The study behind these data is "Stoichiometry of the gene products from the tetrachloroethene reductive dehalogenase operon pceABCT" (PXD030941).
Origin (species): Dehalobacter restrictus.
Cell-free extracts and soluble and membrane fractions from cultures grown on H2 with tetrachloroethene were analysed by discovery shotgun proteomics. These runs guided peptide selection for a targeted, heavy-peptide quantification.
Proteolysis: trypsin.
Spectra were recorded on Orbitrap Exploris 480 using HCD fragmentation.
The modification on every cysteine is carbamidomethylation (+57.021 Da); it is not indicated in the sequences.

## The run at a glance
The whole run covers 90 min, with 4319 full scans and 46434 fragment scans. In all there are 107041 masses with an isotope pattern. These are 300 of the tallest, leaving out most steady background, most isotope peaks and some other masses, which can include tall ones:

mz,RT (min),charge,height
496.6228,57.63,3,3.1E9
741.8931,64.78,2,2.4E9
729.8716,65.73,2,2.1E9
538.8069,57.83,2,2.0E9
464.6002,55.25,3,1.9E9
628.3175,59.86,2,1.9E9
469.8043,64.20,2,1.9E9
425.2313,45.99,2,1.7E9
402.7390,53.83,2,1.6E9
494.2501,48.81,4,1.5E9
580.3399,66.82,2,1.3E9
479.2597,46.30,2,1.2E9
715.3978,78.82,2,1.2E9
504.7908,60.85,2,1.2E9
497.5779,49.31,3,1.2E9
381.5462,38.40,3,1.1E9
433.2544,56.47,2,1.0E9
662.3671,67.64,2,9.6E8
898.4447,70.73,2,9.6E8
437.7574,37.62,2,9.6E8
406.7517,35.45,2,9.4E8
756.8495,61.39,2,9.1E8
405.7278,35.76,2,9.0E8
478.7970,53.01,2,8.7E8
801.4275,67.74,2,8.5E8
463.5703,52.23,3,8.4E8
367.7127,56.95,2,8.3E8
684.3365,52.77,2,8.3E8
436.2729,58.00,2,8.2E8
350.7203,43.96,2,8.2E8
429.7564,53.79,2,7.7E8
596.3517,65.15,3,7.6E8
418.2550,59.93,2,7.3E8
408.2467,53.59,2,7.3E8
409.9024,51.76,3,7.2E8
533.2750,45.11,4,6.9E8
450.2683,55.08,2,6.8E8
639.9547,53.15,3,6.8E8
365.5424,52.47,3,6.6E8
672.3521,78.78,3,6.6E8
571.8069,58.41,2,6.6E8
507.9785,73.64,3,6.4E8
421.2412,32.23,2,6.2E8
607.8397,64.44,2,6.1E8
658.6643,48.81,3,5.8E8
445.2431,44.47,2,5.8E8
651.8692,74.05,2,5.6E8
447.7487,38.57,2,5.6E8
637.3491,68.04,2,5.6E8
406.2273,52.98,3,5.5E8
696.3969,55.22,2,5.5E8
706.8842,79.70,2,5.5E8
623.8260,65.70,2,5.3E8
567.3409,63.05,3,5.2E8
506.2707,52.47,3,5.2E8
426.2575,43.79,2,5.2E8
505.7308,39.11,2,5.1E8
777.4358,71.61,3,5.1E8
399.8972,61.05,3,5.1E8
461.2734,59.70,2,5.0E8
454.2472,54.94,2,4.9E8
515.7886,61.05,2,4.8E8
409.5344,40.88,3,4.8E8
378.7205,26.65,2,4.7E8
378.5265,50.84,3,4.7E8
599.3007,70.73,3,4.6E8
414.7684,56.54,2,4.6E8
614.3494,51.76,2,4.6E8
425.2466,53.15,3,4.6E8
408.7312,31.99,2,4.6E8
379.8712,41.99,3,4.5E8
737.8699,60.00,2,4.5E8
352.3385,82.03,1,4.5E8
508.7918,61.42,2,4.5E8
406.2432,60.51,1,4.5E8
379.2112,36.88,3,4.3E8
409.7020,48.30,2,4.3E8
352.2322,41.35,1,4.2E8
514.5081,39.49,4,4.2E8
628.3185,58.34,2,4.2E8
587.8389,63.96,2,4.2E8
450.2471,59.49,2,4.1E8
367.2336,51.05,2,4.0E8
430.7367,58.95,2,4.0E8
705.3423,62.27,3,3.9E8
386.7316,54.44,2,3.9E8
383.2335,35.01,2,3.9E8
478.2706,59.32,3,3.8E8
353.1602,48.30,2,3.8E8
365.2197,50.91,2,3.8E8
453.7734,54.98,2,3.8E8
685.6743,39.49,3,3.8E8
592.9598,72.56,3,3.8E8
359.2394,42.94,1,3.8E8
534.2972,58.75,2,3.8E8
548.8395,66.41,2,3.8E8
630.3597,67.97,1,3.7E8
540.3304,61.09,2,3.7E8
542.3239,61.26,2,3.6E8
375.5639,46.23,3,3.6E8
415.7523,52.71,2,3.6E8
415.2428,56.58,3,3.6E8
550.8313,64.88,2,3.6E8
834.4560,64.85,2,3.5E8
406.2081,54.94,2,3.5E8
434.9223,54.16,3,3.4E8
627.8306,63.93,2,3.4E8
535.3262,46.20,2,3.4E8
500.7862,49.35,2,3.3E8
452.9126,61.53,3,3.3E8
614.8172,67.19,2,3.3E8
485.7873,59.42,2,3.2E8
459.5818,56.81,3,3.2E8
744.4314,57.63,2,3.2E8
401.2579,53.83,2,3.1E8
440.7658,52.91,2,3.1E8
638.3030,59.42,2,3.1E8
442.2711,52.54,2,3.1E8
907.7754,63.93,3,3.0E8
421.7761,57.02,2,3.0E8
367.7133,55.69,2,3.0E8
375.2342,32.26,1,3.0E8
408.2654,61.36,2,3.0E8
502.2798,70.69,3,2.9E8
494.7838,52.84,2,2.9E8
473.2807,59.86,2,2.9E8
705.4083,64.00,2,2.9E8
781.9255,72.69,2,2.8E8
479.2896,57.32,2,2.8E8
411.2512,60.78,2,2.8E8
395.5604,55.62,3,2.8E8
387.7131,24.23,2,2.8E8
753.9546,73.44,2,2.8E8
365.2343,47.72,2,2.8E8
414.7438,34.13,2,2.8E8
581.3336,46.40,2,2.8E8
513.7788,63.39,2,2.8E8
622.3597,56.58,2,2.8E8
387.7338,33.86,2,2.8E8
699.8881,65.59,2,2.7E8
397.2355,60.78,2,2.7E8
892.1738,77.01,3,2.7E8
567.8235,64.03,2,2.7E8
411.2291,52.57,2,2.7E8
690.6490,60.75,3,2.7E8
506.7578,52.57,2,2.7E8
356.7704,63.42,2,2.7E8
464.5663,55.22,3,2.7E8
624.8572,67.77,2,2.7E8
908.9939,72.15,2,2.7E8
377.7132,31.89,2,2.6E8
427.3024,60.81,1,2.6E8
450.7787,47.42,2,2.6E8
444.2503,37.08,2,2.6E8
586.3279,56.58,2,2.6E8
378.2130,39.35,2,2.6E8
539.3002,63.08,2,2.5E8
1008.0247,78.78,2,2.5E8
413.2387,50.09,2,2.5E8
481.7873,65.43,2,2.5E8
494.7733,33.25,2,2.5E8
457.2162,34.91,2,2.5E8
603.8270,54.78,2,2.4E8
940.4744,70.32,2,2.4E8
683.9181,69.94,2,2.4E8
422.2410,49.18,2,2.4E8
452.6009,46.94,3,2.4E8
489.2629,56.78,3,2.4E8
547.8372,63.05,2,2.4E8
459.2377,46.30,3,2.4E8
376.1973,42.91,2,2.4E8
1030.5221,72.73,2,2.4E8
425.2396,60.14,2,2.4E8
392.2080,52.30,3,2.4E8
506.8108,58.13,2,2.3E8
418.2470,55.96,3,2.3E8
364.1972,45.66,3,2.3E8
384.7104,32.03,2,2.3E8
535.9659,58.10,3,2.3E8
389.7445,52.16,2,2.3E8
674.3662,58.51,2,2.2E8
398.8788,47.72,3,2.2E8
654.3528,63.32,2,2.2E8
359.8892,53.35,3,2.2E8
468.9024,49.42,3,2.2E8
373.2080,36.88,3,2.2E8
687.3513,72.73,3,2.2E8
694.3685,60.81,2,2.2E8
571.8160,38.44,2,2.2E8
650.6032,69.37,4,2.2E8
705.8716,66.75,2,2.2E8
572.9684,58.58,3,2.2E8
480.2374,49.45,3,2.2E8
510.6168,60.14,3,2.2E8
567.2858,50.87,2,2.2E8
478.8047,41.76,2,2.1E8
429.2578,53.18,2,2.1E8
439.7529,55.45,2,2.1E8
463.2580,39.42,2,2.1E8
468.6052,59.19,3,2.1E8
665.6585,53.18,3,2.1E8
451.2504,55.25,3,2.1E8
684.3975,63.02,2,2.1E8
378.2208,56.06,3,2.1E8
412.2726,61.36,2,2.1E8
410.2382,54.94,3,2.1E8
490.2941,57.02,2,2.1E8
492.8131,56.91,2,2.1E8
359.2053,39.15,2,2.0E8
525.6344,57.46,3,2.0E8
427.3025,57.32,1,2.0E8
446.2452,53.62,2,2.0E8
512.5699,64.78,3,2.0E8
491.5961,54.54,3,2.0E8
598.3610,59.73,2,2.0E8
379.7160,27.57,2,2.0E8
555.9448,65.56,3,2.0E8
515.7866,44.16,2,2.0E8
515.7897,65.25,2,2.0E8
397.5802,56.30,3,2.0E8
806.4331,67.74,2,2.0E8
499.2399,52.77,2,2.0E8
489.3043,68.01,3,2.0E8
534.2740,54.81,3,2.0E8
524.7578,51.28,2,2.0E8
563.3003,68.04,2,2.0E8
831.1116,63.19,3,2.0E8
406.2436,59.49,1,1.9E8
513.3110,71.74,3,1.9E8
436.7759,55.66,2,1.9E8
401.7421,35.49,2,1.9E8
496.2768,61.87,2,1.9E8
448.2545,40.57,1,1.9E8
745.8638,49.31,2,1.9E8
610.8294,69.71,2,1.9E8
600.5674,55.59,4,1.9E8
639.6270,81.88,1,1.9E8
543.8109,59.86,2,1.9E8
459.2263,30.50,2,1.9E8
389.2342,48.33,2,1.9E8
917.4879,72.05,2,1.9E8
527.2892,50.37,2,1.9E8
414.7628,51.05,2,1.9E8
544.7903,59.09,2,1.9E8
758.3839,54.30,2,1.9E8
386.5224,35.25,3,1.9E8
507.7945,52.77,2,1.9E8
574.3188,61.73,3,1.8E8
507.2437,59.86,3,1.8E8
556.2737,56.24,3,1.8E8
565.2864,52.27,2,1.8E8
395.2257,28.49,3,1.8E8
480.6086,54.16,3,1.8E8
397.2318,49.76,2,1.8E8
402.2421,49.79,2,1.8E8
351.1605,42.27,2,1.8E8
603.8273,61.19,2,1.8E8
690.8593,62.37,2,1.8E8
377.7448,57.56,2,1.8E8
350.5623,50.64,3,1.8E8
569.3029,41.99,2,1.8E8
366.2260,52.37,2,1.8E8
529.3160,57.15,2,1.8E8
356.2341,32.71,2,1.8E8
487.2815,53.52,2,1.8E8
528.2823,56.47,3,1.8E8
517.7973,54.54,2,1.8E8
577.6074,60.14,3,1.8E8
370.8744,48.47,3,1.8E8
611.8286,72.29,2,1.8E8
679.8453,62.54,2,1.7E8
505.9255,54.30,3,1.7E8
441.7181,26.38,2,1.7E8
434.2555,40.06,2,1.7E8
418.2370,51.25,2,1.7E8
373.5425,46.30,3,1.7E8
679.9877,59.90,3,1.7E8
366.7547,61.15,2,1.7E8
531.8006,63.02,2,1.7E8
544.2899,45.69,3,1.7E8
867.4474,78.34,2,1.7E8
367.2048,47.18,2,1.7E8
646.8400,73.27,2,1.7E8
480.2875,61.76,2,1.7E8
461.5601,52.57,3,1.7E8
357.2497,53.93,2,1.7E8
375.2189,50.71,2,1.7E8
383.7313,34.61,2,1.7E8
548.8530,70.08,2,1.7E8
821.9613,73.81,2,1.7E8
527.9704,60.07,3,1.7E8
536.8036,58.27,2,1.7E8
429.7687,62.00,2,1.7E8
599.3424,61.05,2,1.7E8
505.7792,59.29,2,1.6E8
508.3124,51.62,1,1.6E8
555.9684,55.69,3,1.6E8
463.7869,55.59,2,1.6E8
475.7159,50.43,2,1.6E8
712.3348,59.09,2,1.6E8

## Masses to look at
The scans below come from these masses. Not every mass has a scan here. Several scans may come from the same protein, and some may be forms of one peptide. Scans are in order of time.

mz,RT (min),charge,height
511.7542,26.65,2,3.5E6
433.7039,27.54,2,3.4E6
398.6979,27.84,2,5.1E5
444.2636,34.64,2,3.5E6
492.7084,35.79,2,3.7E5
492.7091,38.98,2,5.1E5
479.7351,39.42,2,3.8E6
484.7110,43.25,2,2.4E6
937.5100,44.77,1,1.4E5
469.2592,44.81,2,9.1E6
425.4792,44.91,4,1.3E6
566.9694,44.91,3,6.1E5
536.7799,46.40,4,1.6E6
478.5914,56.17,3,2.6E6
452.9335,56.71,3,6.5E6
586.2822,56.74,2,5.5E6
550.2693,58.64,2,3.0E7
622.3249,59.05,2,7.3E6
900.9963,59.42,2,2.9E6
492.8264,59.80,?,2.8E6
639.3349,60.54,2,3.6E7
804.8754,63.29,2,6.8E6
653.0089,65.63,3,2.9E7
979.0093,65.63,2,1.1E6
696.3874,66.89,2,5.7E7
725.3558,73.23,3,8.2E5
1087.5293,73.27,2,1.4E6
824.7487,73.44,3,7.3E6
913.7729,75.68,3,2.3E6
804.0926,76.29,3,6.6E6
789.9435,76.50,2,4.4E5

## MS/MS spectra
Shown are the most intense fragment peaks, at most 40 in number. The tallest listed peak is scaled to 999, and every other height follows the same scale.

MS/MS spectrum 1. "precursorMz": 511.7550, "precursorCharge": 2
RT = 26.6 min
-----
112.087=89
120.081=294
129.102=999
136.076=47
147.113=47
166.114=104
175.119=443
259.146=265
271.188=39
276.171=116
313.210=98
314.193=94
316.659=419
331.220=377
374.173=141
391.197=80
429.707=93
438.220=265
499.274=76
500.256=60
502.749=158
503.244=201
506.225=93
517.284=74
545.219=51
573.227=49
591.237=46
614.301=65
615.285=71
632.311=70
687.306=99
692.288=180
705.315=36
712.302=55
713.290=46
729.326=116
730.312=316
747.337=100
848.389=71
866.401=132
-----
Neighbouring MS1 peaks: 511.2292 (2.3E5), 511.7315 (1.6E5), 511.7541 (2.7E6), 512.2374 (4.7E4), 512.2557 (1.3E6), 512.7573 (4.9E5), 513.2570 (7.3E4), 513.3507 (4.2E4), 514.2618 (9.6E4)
Ranked matches:
#1 FKDDADRR 99%
Marked peaks: 175.119 -> y1; 316.659 -> y5++; 331.220 -> y2; 730.312 -> y6-NH3; 120.081 -> imm F; 438.220 -> y7++; 259.146 -> y4++; 503.244 -> prec-NH3++; 692.288 -> b6; 502.749 -> prec-H2O++; 374.173 -> y6++; 729.326 -> y6-H2O; 276.171 -> b2; 747.337 -> y6; 313.210 -> y2-H2O; 314.193 -> y2-NH3; 506.225 -> b4; 429.707 -> y7-NH3++; 112.087 -> imm R-NH3; 391.197 -> b3; 499.274 -> y4-H2O; 517.284 -> y4; 615.285 -> y5-NH3; 848.389 -> b7; 632.311 -> y5; 614.301 -> y5-H2O; 500.256 -> y4-NH3

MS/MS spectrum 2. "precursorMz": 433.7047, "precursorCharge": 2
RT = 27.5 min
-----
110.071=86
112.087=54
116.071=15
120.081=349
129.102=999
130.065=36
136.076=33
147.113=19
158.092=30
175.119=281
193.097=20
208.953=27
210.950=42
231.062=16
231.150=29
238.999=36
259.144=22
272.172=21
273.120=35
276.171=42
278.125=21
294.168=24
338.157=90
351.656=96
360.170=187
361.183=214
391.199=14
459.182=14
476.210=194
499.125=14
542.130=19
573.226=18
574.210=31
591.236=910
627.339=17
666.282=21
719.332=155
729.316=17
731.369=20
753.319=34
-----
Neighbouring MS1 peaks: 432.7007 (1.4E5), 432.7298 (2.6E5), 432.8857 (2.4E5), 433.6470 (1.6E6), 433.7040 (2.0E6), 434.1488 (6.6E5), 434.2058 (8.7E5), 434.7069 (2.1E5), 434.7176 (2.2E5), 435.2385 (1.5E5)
Against scan 1, this peptide measures about 156.10 Da lighter. The peaks in common include scan 1's b2, b3 and y1. Moved by the same mass, divided by the ion's charge: scan 1's y4 to 361.183 (y3 here), y5 to 476.210 (y4 here), y6 to 591.236 (y5 here), y7++ to 360.170 (y6++ here).
Ranked matches:
#1 FKDDADR 99%
Marked peaks: 591.236 -> y5; 120.081 -> imm F; 175.119 -> y1; 361.183 -> y3; 476.210 -> y4; 360.170 -> y6++; 719.332 -> y6; 351.656 -> y6-NH3++; 112.087 -> imm R-NH3; 276.171 -> b2; 273.120 -> y2-NH3; 574.210 -> y5-NH3; 158.092 -> y1-NH3; 259.144 -> b2-NH3; 573.226 -> y5-H2O; 231.062 -> int. DD; 391.199 -> b3; 459.182 -> y4-NH3

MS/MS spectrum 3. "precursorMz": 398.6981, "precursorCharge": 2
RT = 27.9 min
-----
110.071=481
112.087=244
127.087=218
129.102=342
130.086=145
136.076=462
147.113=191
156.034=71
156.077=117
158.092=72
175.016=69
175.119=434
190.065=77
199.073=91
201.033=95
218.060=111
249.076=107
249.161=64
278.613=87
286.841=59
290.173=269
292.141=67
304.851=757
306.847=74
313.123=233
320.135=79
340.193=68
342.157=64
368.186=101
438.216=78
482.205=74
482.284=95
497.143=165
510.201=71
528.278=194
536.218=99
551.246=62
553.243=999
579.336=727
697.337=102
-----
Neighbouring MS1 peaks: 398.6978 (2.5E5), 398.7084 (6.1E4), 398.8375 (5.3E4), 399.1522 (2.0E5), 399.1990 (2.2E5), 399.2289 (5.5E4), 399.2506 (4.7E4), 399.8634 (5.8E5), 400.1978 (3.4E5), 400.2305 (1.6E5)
Ranked matches:
#1 GCPGHIR 80%
#2 anything else 20%
Marked peaks: 579.336 -> y5; 110.071 -> imm H; 175.119 -> y1; 290.173 -> y5++; 112.087 -> imm R-NH3; 218.060 -> b2; 482.284 -> y4; 190.065 -> a2; 158.092 -> y1-NH3; 292.141 -> int. PGH

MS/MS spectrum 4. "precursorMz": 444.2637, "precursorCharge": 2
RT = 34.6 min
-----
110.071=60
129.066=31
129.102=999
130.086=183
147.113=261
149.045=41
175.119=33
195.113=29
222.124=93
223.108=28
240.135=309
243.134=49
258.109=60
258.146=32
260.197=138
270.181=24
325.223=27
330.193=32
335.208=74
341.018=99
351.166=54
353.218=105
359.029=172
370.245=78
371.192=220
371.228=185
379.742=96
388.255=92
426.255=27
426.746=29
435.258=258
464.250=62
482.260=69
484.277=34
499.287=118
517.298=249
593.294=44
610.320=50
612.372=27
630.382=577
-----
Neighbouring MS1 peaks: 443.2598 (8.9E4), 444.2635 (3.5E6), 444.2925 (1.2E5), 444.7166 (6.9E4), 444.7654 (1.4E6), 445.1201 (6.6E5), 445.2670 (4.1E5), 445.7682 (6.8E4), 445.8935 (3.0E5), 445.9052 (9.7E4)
Ranked matches:
#1 EKLEQIK 98%
Marked peaks: 129.102 -> y1-H2O; 630.382 -> y5; 240.135 -> b2-H2O; 147.113 -> y1; 435.258 -> prec-H2O++; 517.298 -> y4; 371.192 -> int. LEQ; 371.228 -> b3; 130.086 -> y1-NH3; 260.197 -> y2; 499.287 -> y4-H2O; 353.218 -> b3-H2O; 379.742 -> y6++; 388.255 -> y3; 370.245 -> y3-H2O; 482.260 -> b4-H2O; 258.109 -> int. EQ; 610.320 -> b5-H2O; 243.134 -> int. LE; 484.277 -> int. LEQI; 258.146 -> b2; 612.372 -> y5-H2O

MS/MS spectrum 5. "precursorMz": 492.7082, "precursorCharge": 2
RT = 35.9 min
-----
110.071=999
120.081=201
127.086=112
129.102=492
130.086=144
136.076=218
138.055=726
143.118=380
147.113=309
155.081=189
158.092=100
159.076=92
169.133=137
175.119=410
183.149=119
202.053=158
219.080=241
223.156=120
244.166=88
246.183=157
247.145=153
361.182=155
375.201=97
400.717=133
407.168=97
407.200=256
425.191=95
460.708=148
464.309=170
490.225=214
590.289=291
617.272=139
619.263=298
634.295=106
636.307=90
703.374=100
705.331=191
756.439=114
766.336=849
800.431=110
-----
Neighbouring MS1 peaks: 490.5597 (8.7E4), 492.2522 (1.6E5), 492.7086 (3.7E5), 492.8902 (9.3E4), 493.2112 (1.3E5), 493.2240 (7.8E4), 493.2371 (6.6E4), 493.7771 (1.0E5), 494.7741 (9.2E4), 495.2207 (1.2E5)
Ranked matches:
#1 AM(ox)FEEGER 99%
Marked peaks: 766.336 -> y6; 175.119 -> y1; 619.263 -> y5; 219.080 -> b2; 490.225 -> y4; 120.081 -> imm F; 155.081 -> b2-CH4SO; 361.182 -> y3; 460.708 -> prec-CH4SO++; 158.092 -> y1-NH3

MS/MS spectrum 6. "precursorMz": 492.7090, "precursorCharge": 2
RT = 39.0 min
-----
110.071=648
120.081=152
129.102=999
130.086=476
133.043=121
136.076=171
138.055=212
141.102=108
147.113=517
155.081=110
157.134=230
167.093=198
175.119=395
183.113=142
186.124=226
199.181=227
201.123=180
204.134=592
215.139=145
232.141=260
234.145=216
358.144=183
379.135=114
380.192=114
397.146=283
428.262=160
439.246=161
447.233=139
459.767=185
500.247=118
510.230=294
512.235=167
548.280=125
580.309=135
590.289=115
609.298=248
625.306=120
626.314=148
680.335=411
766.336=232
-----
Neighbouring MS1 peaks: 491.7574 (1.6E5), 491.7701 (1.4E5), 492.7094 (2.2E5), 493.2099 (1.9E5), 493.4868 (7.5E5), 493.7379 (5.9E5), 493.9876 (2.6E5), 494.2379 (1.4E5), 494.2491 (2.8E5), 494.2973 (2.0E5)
Ranked matches:
#1 AM(ox)FEEGER 90%
Marked peaks: 175.119 -> y1; 766.336 -> y6; 120.081 -> imm F; 155.081 -> b2-CH4SO

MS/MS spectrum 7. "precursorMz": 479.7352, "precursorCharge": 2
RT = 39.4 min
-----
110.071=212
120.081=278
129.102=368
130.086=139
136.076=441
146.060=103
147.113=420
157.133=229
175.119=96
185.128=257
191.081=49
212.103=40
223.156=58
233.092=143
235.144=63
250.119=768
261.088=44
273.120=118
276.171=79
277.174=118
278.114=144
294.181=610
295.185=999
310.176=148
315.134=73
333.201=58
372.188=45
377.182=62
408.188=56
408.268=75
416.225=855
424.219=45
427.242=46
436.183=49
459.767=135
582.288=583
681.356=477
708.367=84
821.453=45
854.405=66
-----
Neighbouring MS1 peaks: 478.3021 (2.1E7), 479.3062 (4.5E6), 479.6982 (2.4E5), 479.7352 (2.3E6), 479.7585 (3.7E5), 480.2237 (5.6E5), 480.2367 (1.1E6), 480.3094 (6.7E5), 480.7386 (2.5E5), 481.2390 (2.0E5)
Ranked matches:
#1 NYVTGNYK 85%
#2 anything else 15%
Marked peaks: 250.119 -> a2; 582.288 -> y5; 681.356 -> y6; 136.076 -> imm Y; 147.113 -> y1; 129.102 -> y1-H2O; 310.176 -> y2; 278.114 -> b2; 130.086 -> y1-NH3; 273.120 -> int. TGN; 377.182 -> b3; 436.183 -> int. TGNY; 424.219 -> y3; 372.188 -> int. VTGN; 261.088 -> b2-NH3

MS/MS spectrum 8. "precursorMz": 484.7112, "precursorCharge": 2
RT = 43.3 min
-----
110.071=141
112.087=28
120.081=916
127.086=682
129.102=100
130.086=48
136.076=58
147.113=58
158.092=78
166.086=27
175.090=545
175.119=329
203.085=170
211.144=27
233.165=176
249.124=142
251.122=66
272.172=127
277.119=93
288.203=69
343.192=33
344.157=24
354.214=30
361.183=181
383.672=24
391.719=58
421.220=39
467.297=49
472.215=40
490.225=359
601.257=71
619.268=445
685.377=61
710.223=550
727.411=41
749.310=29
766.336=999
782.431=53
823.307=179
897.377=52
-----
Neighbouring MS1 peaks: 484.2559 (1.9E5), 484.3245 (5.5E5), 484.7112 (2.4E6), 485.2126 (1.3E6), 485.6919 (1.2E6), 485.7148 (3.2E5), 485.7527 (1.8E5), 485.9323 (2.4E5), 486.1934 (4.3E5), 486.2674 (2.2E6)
Compared with scan 5, the neutral mass is about 15.99 Da lighter. The peaks in common include that scan's y1, y3, y4, y5 and y6. Moved by the same mass: that scan's b2 to 203.085.
Ranked matches:
#1 AMFEEGER 99%
Marked peaks: 766.336 -> y6; 120.081 -> imm F; 175.090 -> a2; 619.268 -> y5; 490.225 -> y4; 175.119 -> y1; 361.183 -> y3; 203.085 -> b2; 249.124 -> int. FE-CO; 277.119 -> int. FE; 158.092 -> y1-NH3; 601.257 -> y5-H2O; 897.377 -> y7; 472.215 -> y4-H2O; 749.310 -> y6-NH3; 112.087 -> imm R-NH3; 383.672 -> y6++; 344.157 -> y3-NH3

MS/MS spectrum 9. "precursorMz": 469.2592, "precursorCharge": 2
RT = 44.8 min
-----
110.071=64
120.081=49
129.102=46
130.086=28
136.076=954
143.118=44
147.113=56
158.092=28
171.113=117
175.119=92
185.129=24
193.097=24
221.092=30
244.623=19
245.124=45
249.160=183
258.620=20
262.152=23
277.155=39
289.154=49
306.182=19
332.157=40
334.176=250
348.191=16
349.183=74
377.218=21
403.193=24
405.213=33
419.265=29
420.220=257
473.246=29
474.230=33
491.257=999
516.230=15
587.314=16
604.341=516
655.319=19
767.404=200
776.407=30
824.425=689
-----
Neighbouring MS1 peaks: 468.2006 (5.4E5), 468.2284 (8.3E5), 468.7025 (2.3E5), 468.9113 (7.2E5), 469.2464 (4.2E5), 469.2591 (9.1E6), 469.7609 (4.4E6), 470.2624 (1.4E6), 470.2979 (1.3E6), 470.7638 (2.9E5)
Ranked matches:
#1 IGYIAASSR 99%
Marked peaks: 491.257 -> y5; 136.076 -> imm Y; 824.425 -> y8; 604.341 -> y6; 420.220 -> y4; 334.176 -> b3; 767.404 -> y7; 249.160 -> int. YI-CO; 171.113 -> b2; 175.119 -> y1; 349.183 -> y3; 245.124 -> y2-NH3; 143.118 -> a2; 332.157 -> y3-NH3; 277.155 -> int. YI; 474.230 -> y5-NH3; 405.213 -> int. GYIA; 221.092 -> int. GY; 473.246 -> y5-H2O; 158.092 -> y1-NH3; 185.129 -> int. IA; 193.097 -> int. GY-CO; 403.193 -> y4-NH3; 262.152 -> y2; 306.182 -> a3; 348.191 -> int. YIA; 587.314 -> y6-NH3

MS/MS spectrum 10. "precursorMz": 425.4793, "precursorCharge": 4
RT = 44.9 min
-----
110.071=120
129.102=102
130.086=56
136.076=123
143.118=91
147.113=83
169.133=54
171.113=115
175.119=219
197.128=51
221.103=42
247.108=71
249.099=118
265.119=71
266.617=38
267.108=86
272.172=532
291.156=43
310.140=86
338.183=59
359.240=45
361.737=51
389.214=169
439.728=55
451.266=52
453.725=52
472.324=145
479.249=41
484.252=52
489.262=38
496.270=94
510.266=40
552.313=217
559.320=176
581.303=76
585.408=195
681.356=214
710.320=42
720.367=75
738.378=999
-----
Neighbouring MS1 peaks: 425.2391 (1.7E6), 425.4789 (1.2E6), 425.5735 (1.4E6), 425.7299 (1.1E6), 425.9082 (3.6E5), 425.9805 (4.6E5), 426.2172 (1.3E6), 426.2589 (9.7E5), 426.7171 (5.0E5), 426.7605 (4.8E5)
Ranked matches:
#1 TDNHGGKPVIVPPDPR 90%
Marked peaks: 272.172 -> y2; 175.119 -> y1; 110.071 -> imm H; 310.140 -> int. PPD; 581.303 -> y5; 484.252 -> y4; 453.725 -> b9++; 291.156 -> y5++; 710.320 -> b7; 510.266 -> b10++

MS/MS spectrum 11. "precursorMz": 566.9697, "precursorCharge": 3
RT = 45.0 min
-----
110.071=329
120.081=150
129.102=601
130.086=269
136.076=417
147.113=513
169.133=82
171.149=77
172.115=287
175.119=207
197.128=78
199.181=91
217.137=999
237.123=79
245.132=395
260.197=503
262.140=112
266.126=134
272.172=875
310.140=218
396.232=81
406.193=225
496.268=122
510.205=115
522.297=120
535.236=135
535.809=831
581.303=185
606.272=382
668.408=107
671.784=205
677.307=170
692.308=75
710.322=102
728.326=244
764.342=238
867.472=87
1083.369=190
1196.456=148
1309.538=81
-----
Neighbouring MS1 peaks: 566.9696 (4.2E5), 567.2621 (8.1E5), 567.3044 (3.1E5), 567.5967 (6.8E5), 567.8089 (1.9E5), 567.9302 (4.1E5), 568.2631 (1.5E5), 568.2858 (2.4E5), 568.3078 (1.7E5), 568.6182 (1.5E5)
Same neutral mass as scan 10, in a different charge state and at about the same time. The peaks in common include scan 10's b7, y1, y2 and y5.
Ranked matches:
#1 TDNHGGKPVIVPPDPR 80%
#2 anything else 20%
Marked peaks: 272.172 -> y2; 110.071 -> imm H; 175.119 -> y1; 581.303 -> y5; 710.322 -> b7; 692.308 -> b7-H2O

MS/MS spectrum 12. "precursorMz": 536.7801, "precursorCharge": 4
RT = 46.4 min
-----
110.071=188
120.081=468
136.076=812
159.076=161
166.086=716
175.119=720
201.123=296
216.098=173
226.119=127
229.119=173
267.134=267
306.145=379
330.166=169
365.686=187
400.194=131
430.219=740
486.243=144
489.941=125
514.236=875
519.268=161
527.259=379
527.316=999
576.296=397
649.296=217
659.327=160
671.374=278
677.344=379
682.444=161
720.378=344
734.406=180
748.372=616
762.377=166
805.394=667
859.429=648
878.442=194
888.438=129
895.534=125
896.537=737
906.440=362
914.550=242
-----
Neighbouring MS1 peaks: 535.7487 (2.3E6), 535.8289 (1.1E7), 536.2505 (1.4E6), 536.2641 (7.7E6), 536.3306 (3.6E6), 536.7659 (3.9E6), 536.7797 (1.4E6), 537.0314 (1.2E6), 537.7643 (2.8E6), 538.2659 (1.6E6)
Ranked matches: unknown

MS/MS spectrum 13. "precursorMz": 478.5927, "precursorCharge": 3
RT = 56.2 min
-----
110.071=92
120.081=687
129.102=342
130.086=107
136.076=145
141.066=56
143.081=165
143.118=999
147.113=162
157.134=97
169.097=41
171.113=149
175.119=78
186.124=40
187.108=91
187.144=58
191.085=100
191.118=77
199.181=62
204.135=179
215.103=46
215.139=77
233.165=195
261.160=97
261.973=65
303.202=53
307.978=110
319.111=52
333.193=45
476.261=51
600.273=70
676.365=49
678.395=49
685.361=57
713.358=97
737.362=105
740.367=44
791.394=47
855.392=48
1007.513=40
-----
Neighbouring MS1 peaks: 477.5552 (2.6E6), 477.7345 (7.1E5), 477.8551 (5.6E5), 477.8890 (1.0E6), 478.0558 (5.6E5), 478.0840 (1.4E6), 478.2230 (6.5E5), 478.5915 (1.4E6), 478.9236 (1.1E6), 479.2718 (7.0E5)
Ranked matches:
#1 ALIEDDVEFVKR 70%
#2 anything else 30%
Marked peaks: 120.081 -> imm F; 157.134 -> a2; 175.119 -> y1; 678.395 -> y5; 1007.513 -> y8

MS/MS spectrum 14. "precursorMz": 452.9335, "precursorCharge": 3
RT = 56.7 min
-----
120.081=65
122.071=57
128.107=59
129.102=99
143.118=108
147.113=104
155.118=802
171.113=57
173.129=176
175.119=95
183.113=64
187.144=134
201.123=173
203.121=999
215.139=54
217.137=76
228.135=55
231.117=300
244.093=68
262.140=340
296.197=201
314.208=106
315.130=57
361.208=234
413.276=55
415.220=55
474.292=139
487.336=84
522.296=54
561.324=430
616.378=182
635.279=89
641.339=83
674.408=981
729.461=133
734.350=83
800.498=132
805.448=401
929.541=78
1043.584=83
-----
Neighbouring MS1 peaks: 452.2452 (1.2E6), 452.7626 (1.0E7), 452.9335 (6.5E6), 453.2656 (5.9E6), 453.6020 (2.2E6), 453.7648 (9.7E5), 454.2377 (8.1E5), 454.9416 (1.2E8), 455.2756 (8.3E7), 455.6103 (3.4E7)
Ranked matches:
#1 VTINEAIEIAKR 60%
#2 VTLNEAIEIAKR 40%
Mass alone cannot separate the I and L versions.
Marked peaks, assuming the first: 296.197 -> b3-H2O; 616.378 -> y5; 173.129 -> a2; 201.123 -> b2; 729.461 -> y6; 800.498 -> y7; 314.208 -> b3; 175.119 -> y1; 487.336 -> y4; 1043.584 -> y9; 929.541 -> y8; 183.113 -> b2-H2O; 315.130 -> int. NEA; 522.296 -> y9++
Apparently also in the isolation window: VMLSLVDK/2 at m/z 452.76, with 147.113 -> y1; 231.117 -> b2; 262.140 -> y2; 361.208 -> y3; 474.292 -> y4; 561.324 -> y5; 674.408 -> y6; 805.448 -> y7

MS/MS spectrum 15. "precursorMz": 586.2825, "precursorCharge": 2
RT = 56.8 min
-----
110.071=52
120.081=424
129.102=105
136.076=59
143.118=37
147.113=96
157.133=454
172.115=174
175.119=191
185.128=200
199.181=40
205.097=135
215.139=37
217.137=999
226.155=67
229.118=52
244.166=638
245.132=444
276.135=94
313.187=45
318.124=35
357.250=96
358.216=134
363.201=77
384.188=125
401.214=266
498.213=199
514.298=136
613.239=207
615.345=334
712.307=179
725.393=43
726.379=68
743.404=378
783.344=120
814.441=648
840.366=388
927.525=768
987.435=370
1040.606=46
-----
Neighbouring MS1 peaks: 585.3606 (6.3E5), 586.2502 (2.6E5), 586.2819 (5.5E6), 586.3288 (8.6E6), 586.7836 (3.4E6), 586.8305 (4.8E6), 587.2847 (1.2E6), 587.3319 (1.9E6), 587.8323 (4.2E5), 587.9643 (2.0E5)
Ranked matches:
#1 AIFGAVDYCR 99%
Marked peaks: 157.133 -> a2; 120.081 -> imm F; 840.366 -> y7; 987.435 -> y8; 613.239 -> y4; 185.128 -> b2; 498.213 -> y3; 175.119 -> y1; 712.307 -> y5; 783.344 -> y6; 276.135 -> int. FGA; 136.076 -> imm Y; 318.124 -> y2-NH3

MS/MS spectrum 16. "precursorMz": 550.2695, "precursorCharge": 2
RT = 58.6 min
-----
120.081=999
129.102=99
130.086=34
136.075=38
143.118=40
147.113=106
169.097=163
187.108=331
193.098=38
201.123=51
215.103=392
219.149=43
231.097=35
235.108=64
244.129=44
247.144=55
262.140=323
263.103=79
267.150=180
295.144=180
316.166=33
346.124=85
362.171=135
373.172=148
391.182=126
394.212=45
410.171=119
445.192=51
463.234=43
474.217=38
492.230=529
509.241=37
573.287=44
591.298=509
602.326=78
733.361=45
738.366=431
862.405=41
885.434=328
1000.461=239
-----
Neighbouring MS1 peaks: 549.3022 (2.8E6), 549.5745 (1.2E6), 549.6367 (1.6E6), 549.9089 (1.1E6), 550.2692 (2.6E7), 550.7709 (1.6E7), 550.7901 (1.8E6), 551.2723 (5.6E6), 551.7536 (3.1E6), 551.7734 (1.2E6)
Ranked matches:
#1 VDFFVTEDK 99%
Marked peaks: 120.081 -> imm F; 492.230 -> y4; 591.298 -> y5; 738.366 -> y6; 215.103 -> b2; 187.108 -> a2; 885.434 -> y7; 262.140 -> y2; 1000.461 -> y8; 295.144 -> int. FF; 267.150 -> int. FF-CO; 373.172 -> y3-H2O; 362.171 -> b3; 391.182 -> y3; 410.171 -> int. DFF; 147.113 -> y1; 129.102 -> y1-H2O; 346.124 -> int. TED; 263.103 -> int. DF; 235.108 -> int. DF-CO; 247.144 -> int. FV; 445.192 -> int. VTED; 201.123 -> int. VT; 394.212 -> int. FFV; 244.129 -> y2-H2O; 573.287 -> y5-H2O; 219.149 -> int. FV-CO; 474.217 -> y4-H2O; 509.241 -> b4; 231.097 -> int. TE; 130.086 -> y1-NH3

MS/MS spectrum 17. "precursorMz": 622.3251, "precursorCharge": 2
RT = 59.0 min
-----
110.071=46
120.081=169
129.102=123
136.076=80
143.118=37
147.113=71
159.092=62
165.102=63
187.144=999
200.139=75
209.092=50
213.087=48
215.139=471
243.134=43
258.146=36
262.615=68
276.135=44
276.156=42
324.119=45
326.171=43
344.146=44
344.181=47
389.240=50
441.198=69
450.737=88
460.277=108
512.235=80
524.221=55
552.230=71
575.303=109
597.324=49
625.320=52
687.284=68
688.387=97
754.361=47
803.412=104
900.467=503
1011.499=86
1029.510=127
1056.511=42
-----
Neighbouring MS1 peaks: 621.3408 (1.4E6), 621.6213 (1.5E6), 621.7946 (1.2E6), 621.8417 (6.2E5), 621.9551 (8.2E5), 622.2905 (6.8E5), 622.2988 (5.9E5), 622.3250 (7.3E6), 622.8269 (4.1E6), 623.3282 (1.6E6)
Ranked matches:
#1 TLEPDLDALEK 99%
Marked peaks: 187.144 -> a2; 900.467 -> y8; 215.139 -> b2; 1029.510 -> y9; 129.102 -> y1-H2O; 575.303 -> y5; 460.277 -> y4; 803.412 -> y7; 688.387 -> y6; 450.737 -> y8++; 1011.499 -> y9-H2O; 512.235 -> int. PDLDA; 147.113 -> y1; 441.198 -> int. PDLD; 625.320 -> int. PDLDAL; 389.240 -> y3; 213.087 -> int. PD; 344.181 -> b3; 344.146 -> int. DLD; 243.134 -> int. LE; 326.171 -> b3-H2O; 276.156 -> y2; 258.146 -> y2-H2O

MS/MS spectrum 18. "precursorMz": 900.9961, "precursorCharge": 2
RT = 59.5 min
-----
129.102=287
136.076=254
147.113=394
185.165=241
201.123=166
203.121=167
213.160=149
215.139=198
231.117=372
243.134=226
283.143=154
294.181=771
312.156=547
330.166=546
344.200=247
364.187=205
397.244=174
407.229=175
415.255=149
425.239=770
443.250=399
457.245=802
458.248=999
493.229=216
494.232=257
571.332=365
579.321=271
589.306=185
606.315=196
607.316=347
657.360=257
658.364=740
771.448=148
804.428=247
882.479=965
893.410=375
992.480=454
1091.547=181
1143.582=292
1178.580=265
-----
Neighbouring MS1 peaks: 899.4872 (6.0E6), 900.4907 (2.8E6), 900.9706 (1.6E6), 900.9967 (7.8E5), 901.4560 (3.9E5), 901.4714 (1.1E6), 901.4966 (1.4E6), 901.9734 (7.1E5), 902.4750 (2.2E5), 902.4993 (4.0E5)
Ranked matches:
#1 AIVINTPNNPTGIVYSK 35%
#2 anything else 65%
Marked peaks: 147.113 -> y1; 129.102 -> y1-H2O; 136.076 -> imm Y
Apparently also in the isolation window: VIEGPQSVVFQEAENR/2 at m/z 901.46, with 213.160 -> b2; 893.410 -> y7; 992.480 -> y8; 1091.547 -> y9; 1178.580 -> y10

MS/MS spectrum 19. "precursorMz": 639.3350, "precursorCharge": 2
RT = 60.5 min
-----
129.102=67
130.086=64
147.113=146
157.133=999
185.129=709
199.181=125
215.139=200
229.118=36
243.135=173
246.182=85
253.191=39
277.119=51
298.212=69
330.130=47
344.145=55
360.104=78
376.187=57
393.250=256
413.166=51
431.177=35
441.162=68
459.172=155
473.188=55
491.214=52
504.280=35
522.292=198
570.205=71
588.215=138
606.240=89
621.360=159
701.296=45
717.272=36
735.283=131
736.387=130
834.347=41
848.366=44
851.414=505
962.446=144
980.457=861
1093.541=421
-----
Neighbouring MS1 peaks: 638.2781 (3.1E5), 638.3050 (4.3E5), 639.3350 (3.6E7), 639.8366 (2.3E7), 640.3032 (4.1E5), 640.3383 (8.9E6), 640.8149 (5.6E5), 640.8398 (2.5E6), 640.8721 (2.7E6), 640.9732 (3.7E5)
Ranked matches:
#1 ALIEDDVEFVK 99%
Marked peaks: 157.133 -> a2; 980.457 -> y8; 185.129 -> b2; 851.414 -> y7; 1093.541 -> y9; 393.250 -> y3; 215.139 -> int. IE-CO; 522.292 -> y4; 243.135 -> int. IE; 621.360 -> y5; 459.172 -> int. EDDV; 147.113 -> y1; 962.446 -> y8-H2O; 736.387 -> y6; 246.182 -> y2; 360.104 -> int. EDD; 298.212 -> b3; 129.102 -> y1-H2O; 130.086 -> y1-NH3; 376.187 -> int. VEF; 473.188 -> int. IEDD; 344.145 -> int. DVE; 491.214 -> int. DVEF; 277.119 -> int. EF; 330.130 -> int. DDV; 229.118 -> int. VE; 504.280 -> y4-H2O

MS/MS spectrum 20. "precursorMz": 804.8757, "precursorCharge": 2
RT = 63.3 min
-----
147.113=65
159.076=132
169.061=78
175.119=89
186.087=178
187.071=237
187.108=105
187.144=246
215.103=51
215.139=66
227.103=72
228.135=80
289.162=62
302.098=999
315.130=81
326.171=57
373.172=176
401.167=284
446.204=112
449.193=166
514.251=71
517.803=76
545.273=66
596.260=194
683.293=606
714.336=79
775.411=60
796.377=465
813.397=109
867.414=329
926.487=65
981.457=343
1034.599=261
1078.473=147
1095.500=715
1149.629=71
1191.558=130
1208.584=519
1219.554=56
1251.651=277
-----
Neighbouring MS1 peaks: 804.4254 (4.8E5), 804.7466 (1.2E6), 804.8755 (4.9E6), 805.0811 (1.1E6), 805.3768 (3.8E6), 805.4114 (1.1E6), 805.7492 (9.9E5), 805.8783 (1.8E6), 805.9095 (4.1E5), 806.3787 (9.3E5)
Ranked matches:
#1 DADVLNNALSFCNR 99%
Marked peaks: 302.098 -> b3; 1095.500 -> y9; 683.293 -> y5; 1208.584 -> y10; 796.377 -> y6; 981.457 -> y8; 867.414 -> y7; 401.167 -> b4; 187.071 -> b2; 596.260 -> y4; 186.087 -> int. NA; 373.172 -> a4; 449.193 -> y3; 1078.473 -> y9-NH3; 159.076 -> a2; 1191.558 -> y10-NH3; 187.108 -> int. DV-CO; 175.119 -> y1; 228.135 -> int. LN; 169.061 -> b2-H2O; 514.251 -> b5; 289.162 -> y2; 215.103 -> int. DV

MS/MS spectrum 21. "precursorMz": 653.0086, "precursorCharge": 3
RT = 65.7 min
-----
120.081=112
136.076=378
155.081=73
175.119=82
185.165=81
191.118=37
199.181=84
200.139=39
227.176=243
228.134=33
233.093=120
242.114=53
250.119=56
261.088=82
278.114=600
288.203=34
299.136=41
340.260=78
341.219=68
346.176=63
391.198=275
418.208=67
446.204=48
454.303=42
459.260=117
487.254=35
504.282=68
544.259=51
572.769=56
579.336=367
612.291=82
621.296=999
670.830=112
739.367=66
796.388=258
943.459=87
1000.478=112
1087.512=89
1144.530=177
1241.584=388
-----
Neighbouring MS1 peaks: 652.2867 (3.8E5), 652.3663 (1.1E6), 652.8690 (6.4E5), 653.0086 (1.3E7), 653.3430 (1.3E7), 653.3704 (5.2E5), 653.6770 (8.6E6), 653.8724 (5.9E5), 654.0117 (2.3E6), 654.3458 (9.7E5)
Ranked matches:
#1 YNLLLVPGSGFGCPGHIR 99%
Marked peaks: 621.296 -> y12++; 278.114 -> b2; 1241.584 -> y12; 136.076 -> imm Y; 579.336 -> y5; 391.198 -> b3; 796.388 -> y7; 227.176 -> int. LL; 1144.530 -> y11; 120.081 -> imm F; 670.830 -> y13++; 1000.478 -> y9; 1087.512 -> y10; 943.459 -> y8; 199.181 -> int. LL-CO; 175.119 -> y1; 261.088 -> b2-NH3; 612.291 -> y12-H2O++; 340.260 -> int. LLL; 155.081 -> int. PG; 504.282 -> b4; 341.219 -> int. NLL; 739.367 -> y6; 572.769 -> y11++; 250.119 -> a2; 242.114 -> int. PGS; 544.259 -> y10++; 446.204 -> int. PGSGF; 454.303 -> int. NLLL; 299.136 -> int. PGSG; 200.139 -> int. NL-CO; 487.254 -> b4-NH3; 288.203 -> y2; 228.134 -> int. NL

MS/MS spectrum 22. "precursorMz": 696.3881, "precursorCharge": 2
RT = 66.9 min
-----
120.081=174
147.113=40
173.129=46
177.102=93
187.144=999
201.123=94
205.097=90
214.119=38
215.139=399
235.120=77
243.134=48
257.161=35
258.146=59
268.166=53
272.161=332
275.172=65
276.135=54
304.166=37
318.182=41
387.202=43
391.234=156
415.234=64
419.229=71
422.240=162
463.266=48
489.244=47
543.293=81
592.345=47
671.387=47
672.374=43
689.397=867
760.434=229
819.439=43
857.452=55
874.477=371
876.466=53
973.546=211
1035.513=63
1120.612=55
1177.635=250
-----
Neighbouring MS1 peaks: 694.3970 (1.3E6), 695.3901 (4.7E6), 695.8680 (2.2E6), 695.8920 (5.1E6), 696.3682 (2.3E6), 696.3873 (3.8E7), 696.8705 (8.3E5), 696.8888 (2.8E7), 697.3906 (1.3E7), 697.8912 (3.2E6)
Ranked matches:
#1 TLGFVNAPGLFQK 99%
Marked peaks: 187.144 -> a2; 689.397 -> y6; 215.139 -> b2; 874.477 -> y8; 272.161 -> b3; 1177.635 -> y11; 760.434 -> y7; 973.546 -> y9; 120.081 -> imm F; 422.240 -> y3; 391.234 -> a4; 177.102 -> int. GF-CO; 205.097 -> int. GF; 543.293 -> int. PGLFQ; 419.229 -> b4; 275.172 -> y2; 415.234 -> int. PGLF; 258.146 -> y2-NH3; 857.452 -> b9; 1120.612 -> y10; 276.135 -> int. FQ; 268.166 -> int. PGL; 592.345 -> y5; 672.374 -> y6-NH3; 318.182 -> int. LGF; 147.113 -> y1; 214.119 -> int. VN; 304.166 -> int. GFV; 257.161 -> y2-H2O

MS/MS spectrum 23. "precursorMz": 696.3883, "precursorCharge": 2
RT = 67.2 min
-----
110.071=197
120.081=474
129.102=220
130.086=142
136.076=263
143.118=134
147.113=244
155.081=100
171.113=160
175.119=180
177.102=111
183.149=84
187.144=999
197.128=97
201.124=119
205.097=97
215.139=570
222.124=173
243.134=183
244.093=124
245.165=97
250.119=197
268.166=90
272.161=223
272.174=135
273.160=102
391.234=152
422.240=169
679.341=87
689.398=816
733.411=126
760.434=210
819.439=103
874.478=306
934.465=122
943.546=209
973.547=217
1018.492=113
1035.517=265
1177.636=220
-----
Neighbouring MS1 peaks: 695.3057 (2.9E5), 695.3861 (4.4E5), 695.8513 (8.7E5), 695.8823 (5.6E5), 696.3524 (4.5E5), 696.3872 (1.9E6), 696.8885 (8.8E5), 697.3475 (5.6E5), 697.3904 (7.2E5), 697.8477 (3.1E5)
Same precursor as scan 22 and at about the same time. Recurring here: scan 22's b3, y1, y3, y6, y7, y8, y9 and y11.
Ranked matches:
#1 TLGFVNAPGLFQK 99%
Marked peaks: 187.144 -> a2; 689.398 -> y6; 215.139 -> b2; 120.081 -> imm F; 874.478 -> y8; 147.113 -> y1; 272.161 -> b3; 1177.636 -> y11; 129.102 -> y1-H2O; 973.547 -> y9; 760.434 -> y7; 422.240 -> y3; 171.113 -> int. LG; 130.086 -> y1-NH3; 143.118 -> int. LG-CO; 177.102 -> int. GF-CO; 155.081 -> int. PG; 197.128 -> b2-H2O; 205.097 -> int. GF; 268.166 -> int. PGL

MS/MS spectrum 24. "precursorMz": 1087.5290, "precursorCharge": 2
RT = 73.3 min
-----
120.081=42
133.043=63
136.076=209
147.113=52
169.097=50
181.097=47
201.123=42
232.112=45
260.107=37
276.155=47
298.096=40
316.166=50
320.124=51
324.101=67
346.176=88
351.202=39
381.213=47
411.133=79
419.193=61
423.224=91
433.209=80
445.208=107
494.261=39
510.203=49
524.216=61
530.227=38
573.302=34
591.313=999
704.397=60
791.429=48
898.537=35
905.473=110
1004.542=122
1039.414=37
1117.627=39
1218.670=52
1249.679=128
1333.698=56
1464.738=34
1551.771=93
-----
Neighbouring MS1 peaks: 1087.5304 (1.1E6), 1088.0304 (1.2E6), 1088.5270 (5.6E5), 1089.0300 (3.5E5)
Ranked matches:
#1 ISYCVSMDTIVNSIPAFEK 99%
Marked peaks: 591.313 -> y5; 136.076 -> imm Y; 1004.542 -> y9; 905.473 -> y8; 445.208 -> int. PAFE; 1551.771 -> y14; 423.224 -> y3; 346.176 -> b3-H2O; 411.133 -> int. SYC; 324.101 -> int. YC; 133.043 -> imm C(cam); 524.216 -> b4; 704.397 -> y6; 1333.698 -> y12; 147.113 -> y1; 1218.670 -> y11; 316.166 -> int. PAF; 169.097 -> int. PA; 510.203 -> int. SYCV; 791.429 -> y7; 276.155 -> y2; 232.112 -> int. CV-CO; 201.123 -> b2; 120.081 -> imm F; 494.261 -> y4; 1117.627 -> y10; 260.107 -> int. CV; 1039.414 -> b9-H2O; 573.302 -> y5-H2O; 1464.738 -> y13

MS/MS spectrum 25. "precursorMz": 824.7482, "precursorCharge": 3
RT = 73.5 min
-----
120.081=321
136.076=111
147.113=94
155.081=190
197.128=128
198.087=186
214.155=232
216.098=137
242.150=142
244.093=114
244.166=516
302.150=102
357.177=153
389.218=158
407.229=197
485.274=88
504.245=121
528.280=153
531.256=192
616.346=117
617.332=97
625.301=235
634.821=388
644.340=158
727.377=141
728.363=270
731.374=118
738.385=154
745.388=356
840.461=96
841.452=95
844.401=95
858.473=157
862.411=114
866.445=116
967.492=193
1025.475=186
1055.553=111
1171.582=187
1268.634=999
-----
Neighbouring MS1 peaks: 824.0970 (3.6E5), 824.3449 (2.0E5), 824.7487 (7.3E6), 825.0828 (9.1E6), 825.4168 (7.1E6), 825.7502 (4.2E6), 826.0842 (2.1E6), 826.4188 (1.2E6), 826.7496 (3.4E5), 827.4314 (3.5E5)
Ranked matches:
#1 QIFINEINTMPGFTQISMYPK 99%
Marked peaks: 1268.634 -> y11; 244.166 -> y2; 634.821 -> y11++; 745.388 -> b6; 120.081 -> imm F; 728.363 -> b6-NH3; 625.301 -> y5; 214.155 -> a2; 407.229 -> y3; 967.492 -> y8; 531.256 -> int. PGFTQ; 155.081 -> int. PG; 1171.582 -> y10; 198.087 -> int. NT-H2O; 389.218 -> b3; 644.340 -> int. PGFTQI; 858.473 -> b7; 738.385 -> y6; 357.177 -> int. INE; 242.150 -> b2; 727.377 -> b6-H2O; 216.098 -> int. NT; 504.245 -> int. FINE; 616.346 -> b5; 866.445 -> y7; 244.093 -> int. NE; 1055.553 -> b9-H2O; 136.076 -> imm Y; 302.150 -> int. PGF; 840.461 -> b7-H2O; 841.452 -> b7-NH3; 147.113 -> y1; 485.274 -> b4-NH3

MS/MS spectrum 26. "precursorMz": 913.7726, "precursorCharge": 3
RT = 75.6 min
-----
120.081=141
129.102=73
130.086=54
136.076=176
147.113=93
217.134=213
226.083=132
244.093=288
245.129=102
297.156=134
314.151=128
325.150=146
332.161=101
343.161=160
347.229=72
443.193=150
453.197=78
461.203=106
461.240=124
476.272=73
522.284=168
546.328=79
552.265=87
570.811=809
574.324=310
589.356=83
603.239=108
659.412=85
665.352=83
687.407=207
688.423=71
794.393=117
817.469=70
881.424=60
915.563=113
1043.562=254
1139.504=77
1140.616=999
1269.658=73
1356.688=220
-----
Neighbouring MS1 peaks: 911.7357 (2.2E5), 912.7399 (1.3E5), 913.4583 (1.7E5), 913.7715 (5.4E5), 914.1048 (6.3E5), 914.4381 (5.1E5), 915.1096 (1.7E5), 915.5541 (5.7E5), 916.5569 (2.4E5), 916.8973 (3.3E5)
Ranked matches:
#1 ENVYDFSLGNPFSEPPEEVIESLK 99%
Marked peaks: 1140.616 -> y10; 570.811 -> y10++; 244.093 -> b2; 1043.562 -> y9; 1356.688 -> y12; 217.134 -> int. PF-CO; 136.076 -> imm Y; 522.284 -> y9++; 343.161 -> b3; 325.150 -> b3-H2O; 120.081 -> imm F; 226.083 -> b2-H2O; 314.151 -> int. PFS-H2O; 603.239 -> b5-H2O; 461.203 -> int. PFSE; 245.129 -> int. PF; 332.161 -> int. PFS; 147.113 -> y1; 552.265 -> int. PPEEV; 665.352 -> int. PPEEVI; 589.356 -> y5; 453.197 -> int. EPPE; 1139.504 -> b10; 1269.658 -> y11; 129.102 -> y1-H2O; 476.272 -> y4; 347.229 -> y3; 688.423 -> y6; 817.469 -> y7; 130.086 -> y1-NH3

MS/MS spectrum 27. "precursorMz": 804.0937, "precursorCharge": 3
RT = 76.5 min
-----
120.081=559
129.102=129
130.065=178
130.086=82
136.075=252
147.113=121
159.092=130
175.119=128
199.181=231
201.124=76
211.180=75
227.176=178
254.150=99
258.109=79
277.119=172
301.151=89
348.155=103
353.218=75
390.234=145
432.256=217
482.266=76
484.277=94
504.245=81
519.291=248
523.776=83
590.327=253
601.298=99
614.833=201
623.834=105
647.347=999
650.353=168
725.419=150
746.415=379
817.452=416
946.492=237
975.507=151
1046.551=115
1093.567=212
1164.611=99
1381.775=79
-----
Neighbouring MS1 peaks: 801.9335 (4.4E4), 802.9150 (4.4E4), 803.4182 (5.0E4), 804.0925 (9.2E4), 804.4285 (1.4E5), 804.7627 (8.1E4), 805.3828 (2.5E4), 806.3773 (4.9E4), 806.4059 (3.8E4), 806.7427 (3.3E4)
Ranked matches:
#1 LIEQLQSYAVTAFEAVGASGLSR 99%
Marked peaks: 647.347 -> y7; 120.081 -> imm F; 817.452 -> y9; 746.415 -> y8; 590.327 -> y6; 136.075 -> imm Y; 519.291 -> y5; 946.492 -> y10; 199.181 -> a2; 432.256 -> y4; 1093.567 -> y11; 227.176 -> b2; 277.119 -> int. FE; 975.507 -> b8; 725.419 -> b6; 175.119 -> y1; 1046.551 -> b9; 348.155 -> int. AFE; 1164.611 -> y12; 484.277 -> b4; 258.109 -> int. EQ; 201.124 -> int. VT

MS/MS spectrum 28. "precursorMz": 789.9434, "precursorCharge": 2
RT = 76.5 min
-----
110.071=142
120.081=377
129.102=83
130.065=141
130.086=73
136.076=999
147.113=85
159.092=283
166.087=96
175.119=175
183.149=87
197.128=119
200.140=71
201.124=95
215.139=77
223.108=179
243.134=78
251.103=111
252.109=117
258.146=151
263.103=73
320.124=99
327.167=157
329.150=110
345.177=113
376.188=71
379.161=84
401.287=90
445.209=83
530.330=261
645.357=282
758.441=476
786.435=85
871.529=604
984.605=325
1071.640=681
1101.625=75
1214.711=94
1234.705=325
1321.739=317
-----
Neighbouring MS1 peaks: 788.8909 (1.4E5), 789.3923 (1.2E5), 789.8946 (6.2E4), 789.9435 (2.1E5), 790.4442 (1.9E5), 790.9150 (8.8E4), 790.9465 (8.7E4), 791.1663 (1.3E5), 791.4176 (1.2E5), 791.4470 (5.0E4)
Ranked matches:
#1 SGLSYSLLLDELIR 99%
Marked peaks: 136.076 -> imm Y; 1071.640 -> y9; 871.529 -> y7; 758.441 -> y6; 984.605 -> y8; 1234.705 -> y10; 1321.739 -> y11; 645.357 -> y5; 530.330 -> y4; 223.108 -> int. SY-CO; 175.119 -> y1; 327.167 -> b4-H2O; 258.146 -> b3; 345.177 -> b4; 251.103 -> int. SY; 201.124 -> int. LS; 401.287 -> y3; 243.134 -> int. EL; 215.139 -> int. EL-CO

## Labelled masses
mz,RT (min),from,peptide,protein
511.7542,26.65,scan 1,FKDDADRR,ddl
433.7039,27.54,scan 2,FKDDADR,ddl
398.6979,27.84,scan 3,GCPGHIR (uncertain),"Aminotransferase (A0A857DNL7), if the peptide is right"
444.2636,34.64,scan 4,EKLEQIK,Aminotransferase (A0A857DNL7)
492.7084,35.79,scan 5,AM(ox)FEEGER,Aminotransferase (A0A857DNL7)
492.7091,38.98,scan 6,AM(ox)FEEGER,Aminotransferase (A0A857DNL7)
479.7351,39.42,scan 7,NYVTGNYK,Aminotransferase (A0A857DNL7)
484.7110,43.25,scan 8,AMFEEGER,Aminotransferase (A0A857DNL7)
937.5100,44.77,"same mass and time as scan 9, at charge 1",IGYIAASSR,Aminotransferase (A0A857DNL7)
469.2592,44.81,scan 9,IGYIAASSR,Aminotransferase (A0A857DNL7)
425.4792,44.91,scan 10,TDNHGGKPVIVPPDPR,Aminotransferase (A0A857DNL7)
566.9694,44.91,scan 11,TDNHGGKPVIVPPDPR (uncertain),"Aminotransferase (A0A857DNL7), if the peptide is right"
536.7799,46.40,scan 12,unassigned,-
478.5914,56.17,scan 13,ALIEDDVEFVKR (uncertain),"Aminotransferase (A0A857DNL7), if the peptide is right"
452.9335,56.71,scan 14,VTINEAIEIAKR (I or L uncertain),-
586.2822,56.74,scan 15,AIFGAVDYCR,-
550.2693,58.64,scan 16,VDFFVTEDK,ddl
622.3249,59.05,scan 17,TLEPDLDALEK,Aminotransferase (A0A857DNL7)
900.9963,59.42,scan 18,AIVINTPNNPTGIVYSK (only a guess),"Aminotransferase (A0A857DNL7), if the peptide is right"
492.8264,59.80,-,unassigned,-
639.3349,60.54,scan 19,ALIEDDVEFVK,Aminotransferase (A0A857DNL7)
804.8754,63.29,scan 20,DADVLNNALSFCNR,Aminotransferase (A0A857DNL7)
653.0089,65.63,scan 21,YNLLLVPGSGFGCPGHIR,Aminotransferase (A0A857DNL7)
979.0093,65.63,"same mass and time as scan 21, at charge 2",YNLLLVPGSGFGCPGHIR,Aminotransferase (A0A857DNL7)
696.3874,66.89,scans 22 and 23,TLGFVNAPGLFQK,Aminotransferase (A0A857DNL7)
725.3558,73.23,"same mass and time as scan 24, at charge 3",ISYCVSMDTIVNSIPAFEK,Aminotransferase (A0A857DNL7)
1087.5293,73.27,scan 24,ISYCVSMDTIVNSIPAFEK,Aminotransferase (A0A857DNL7)
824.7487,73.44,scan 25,QIFINEINTMPGFTQISMYPK,ddl
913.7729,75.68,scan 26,ENVYDFSLGNPFSEPPEEVIESLK,Aminotransferase (A0A857DNL7)
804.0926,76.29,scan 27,LIEQLQSYAVTAFEAVGASGLSR,ddl
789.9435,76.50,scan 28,SGLSYSLLLDELIR,ddl

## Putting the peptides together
- Scans 1, 2, 16, 25, 27 and 28: 6 peptides of D-alanine--D-alanine ligase (ddl, A0A857DIT1). These scans cover residues 279-331, 336-349 and 355-362 of its 364 residues.
- Scans 4, 5, 6, 7, 8, 9, 10, 17, 19, 20, 21, 22, 23, 24 and 26: 12 peptides of Aminotransferase (GQ588_13680, A0A857DNL7). These scans cover residues 18-25, 33-64, 137-163, 188-194, 253-261, 264-290, 336-346 and 351-387 of its 394 residues. Scans 3, 11, 13 and 18 may belong here too.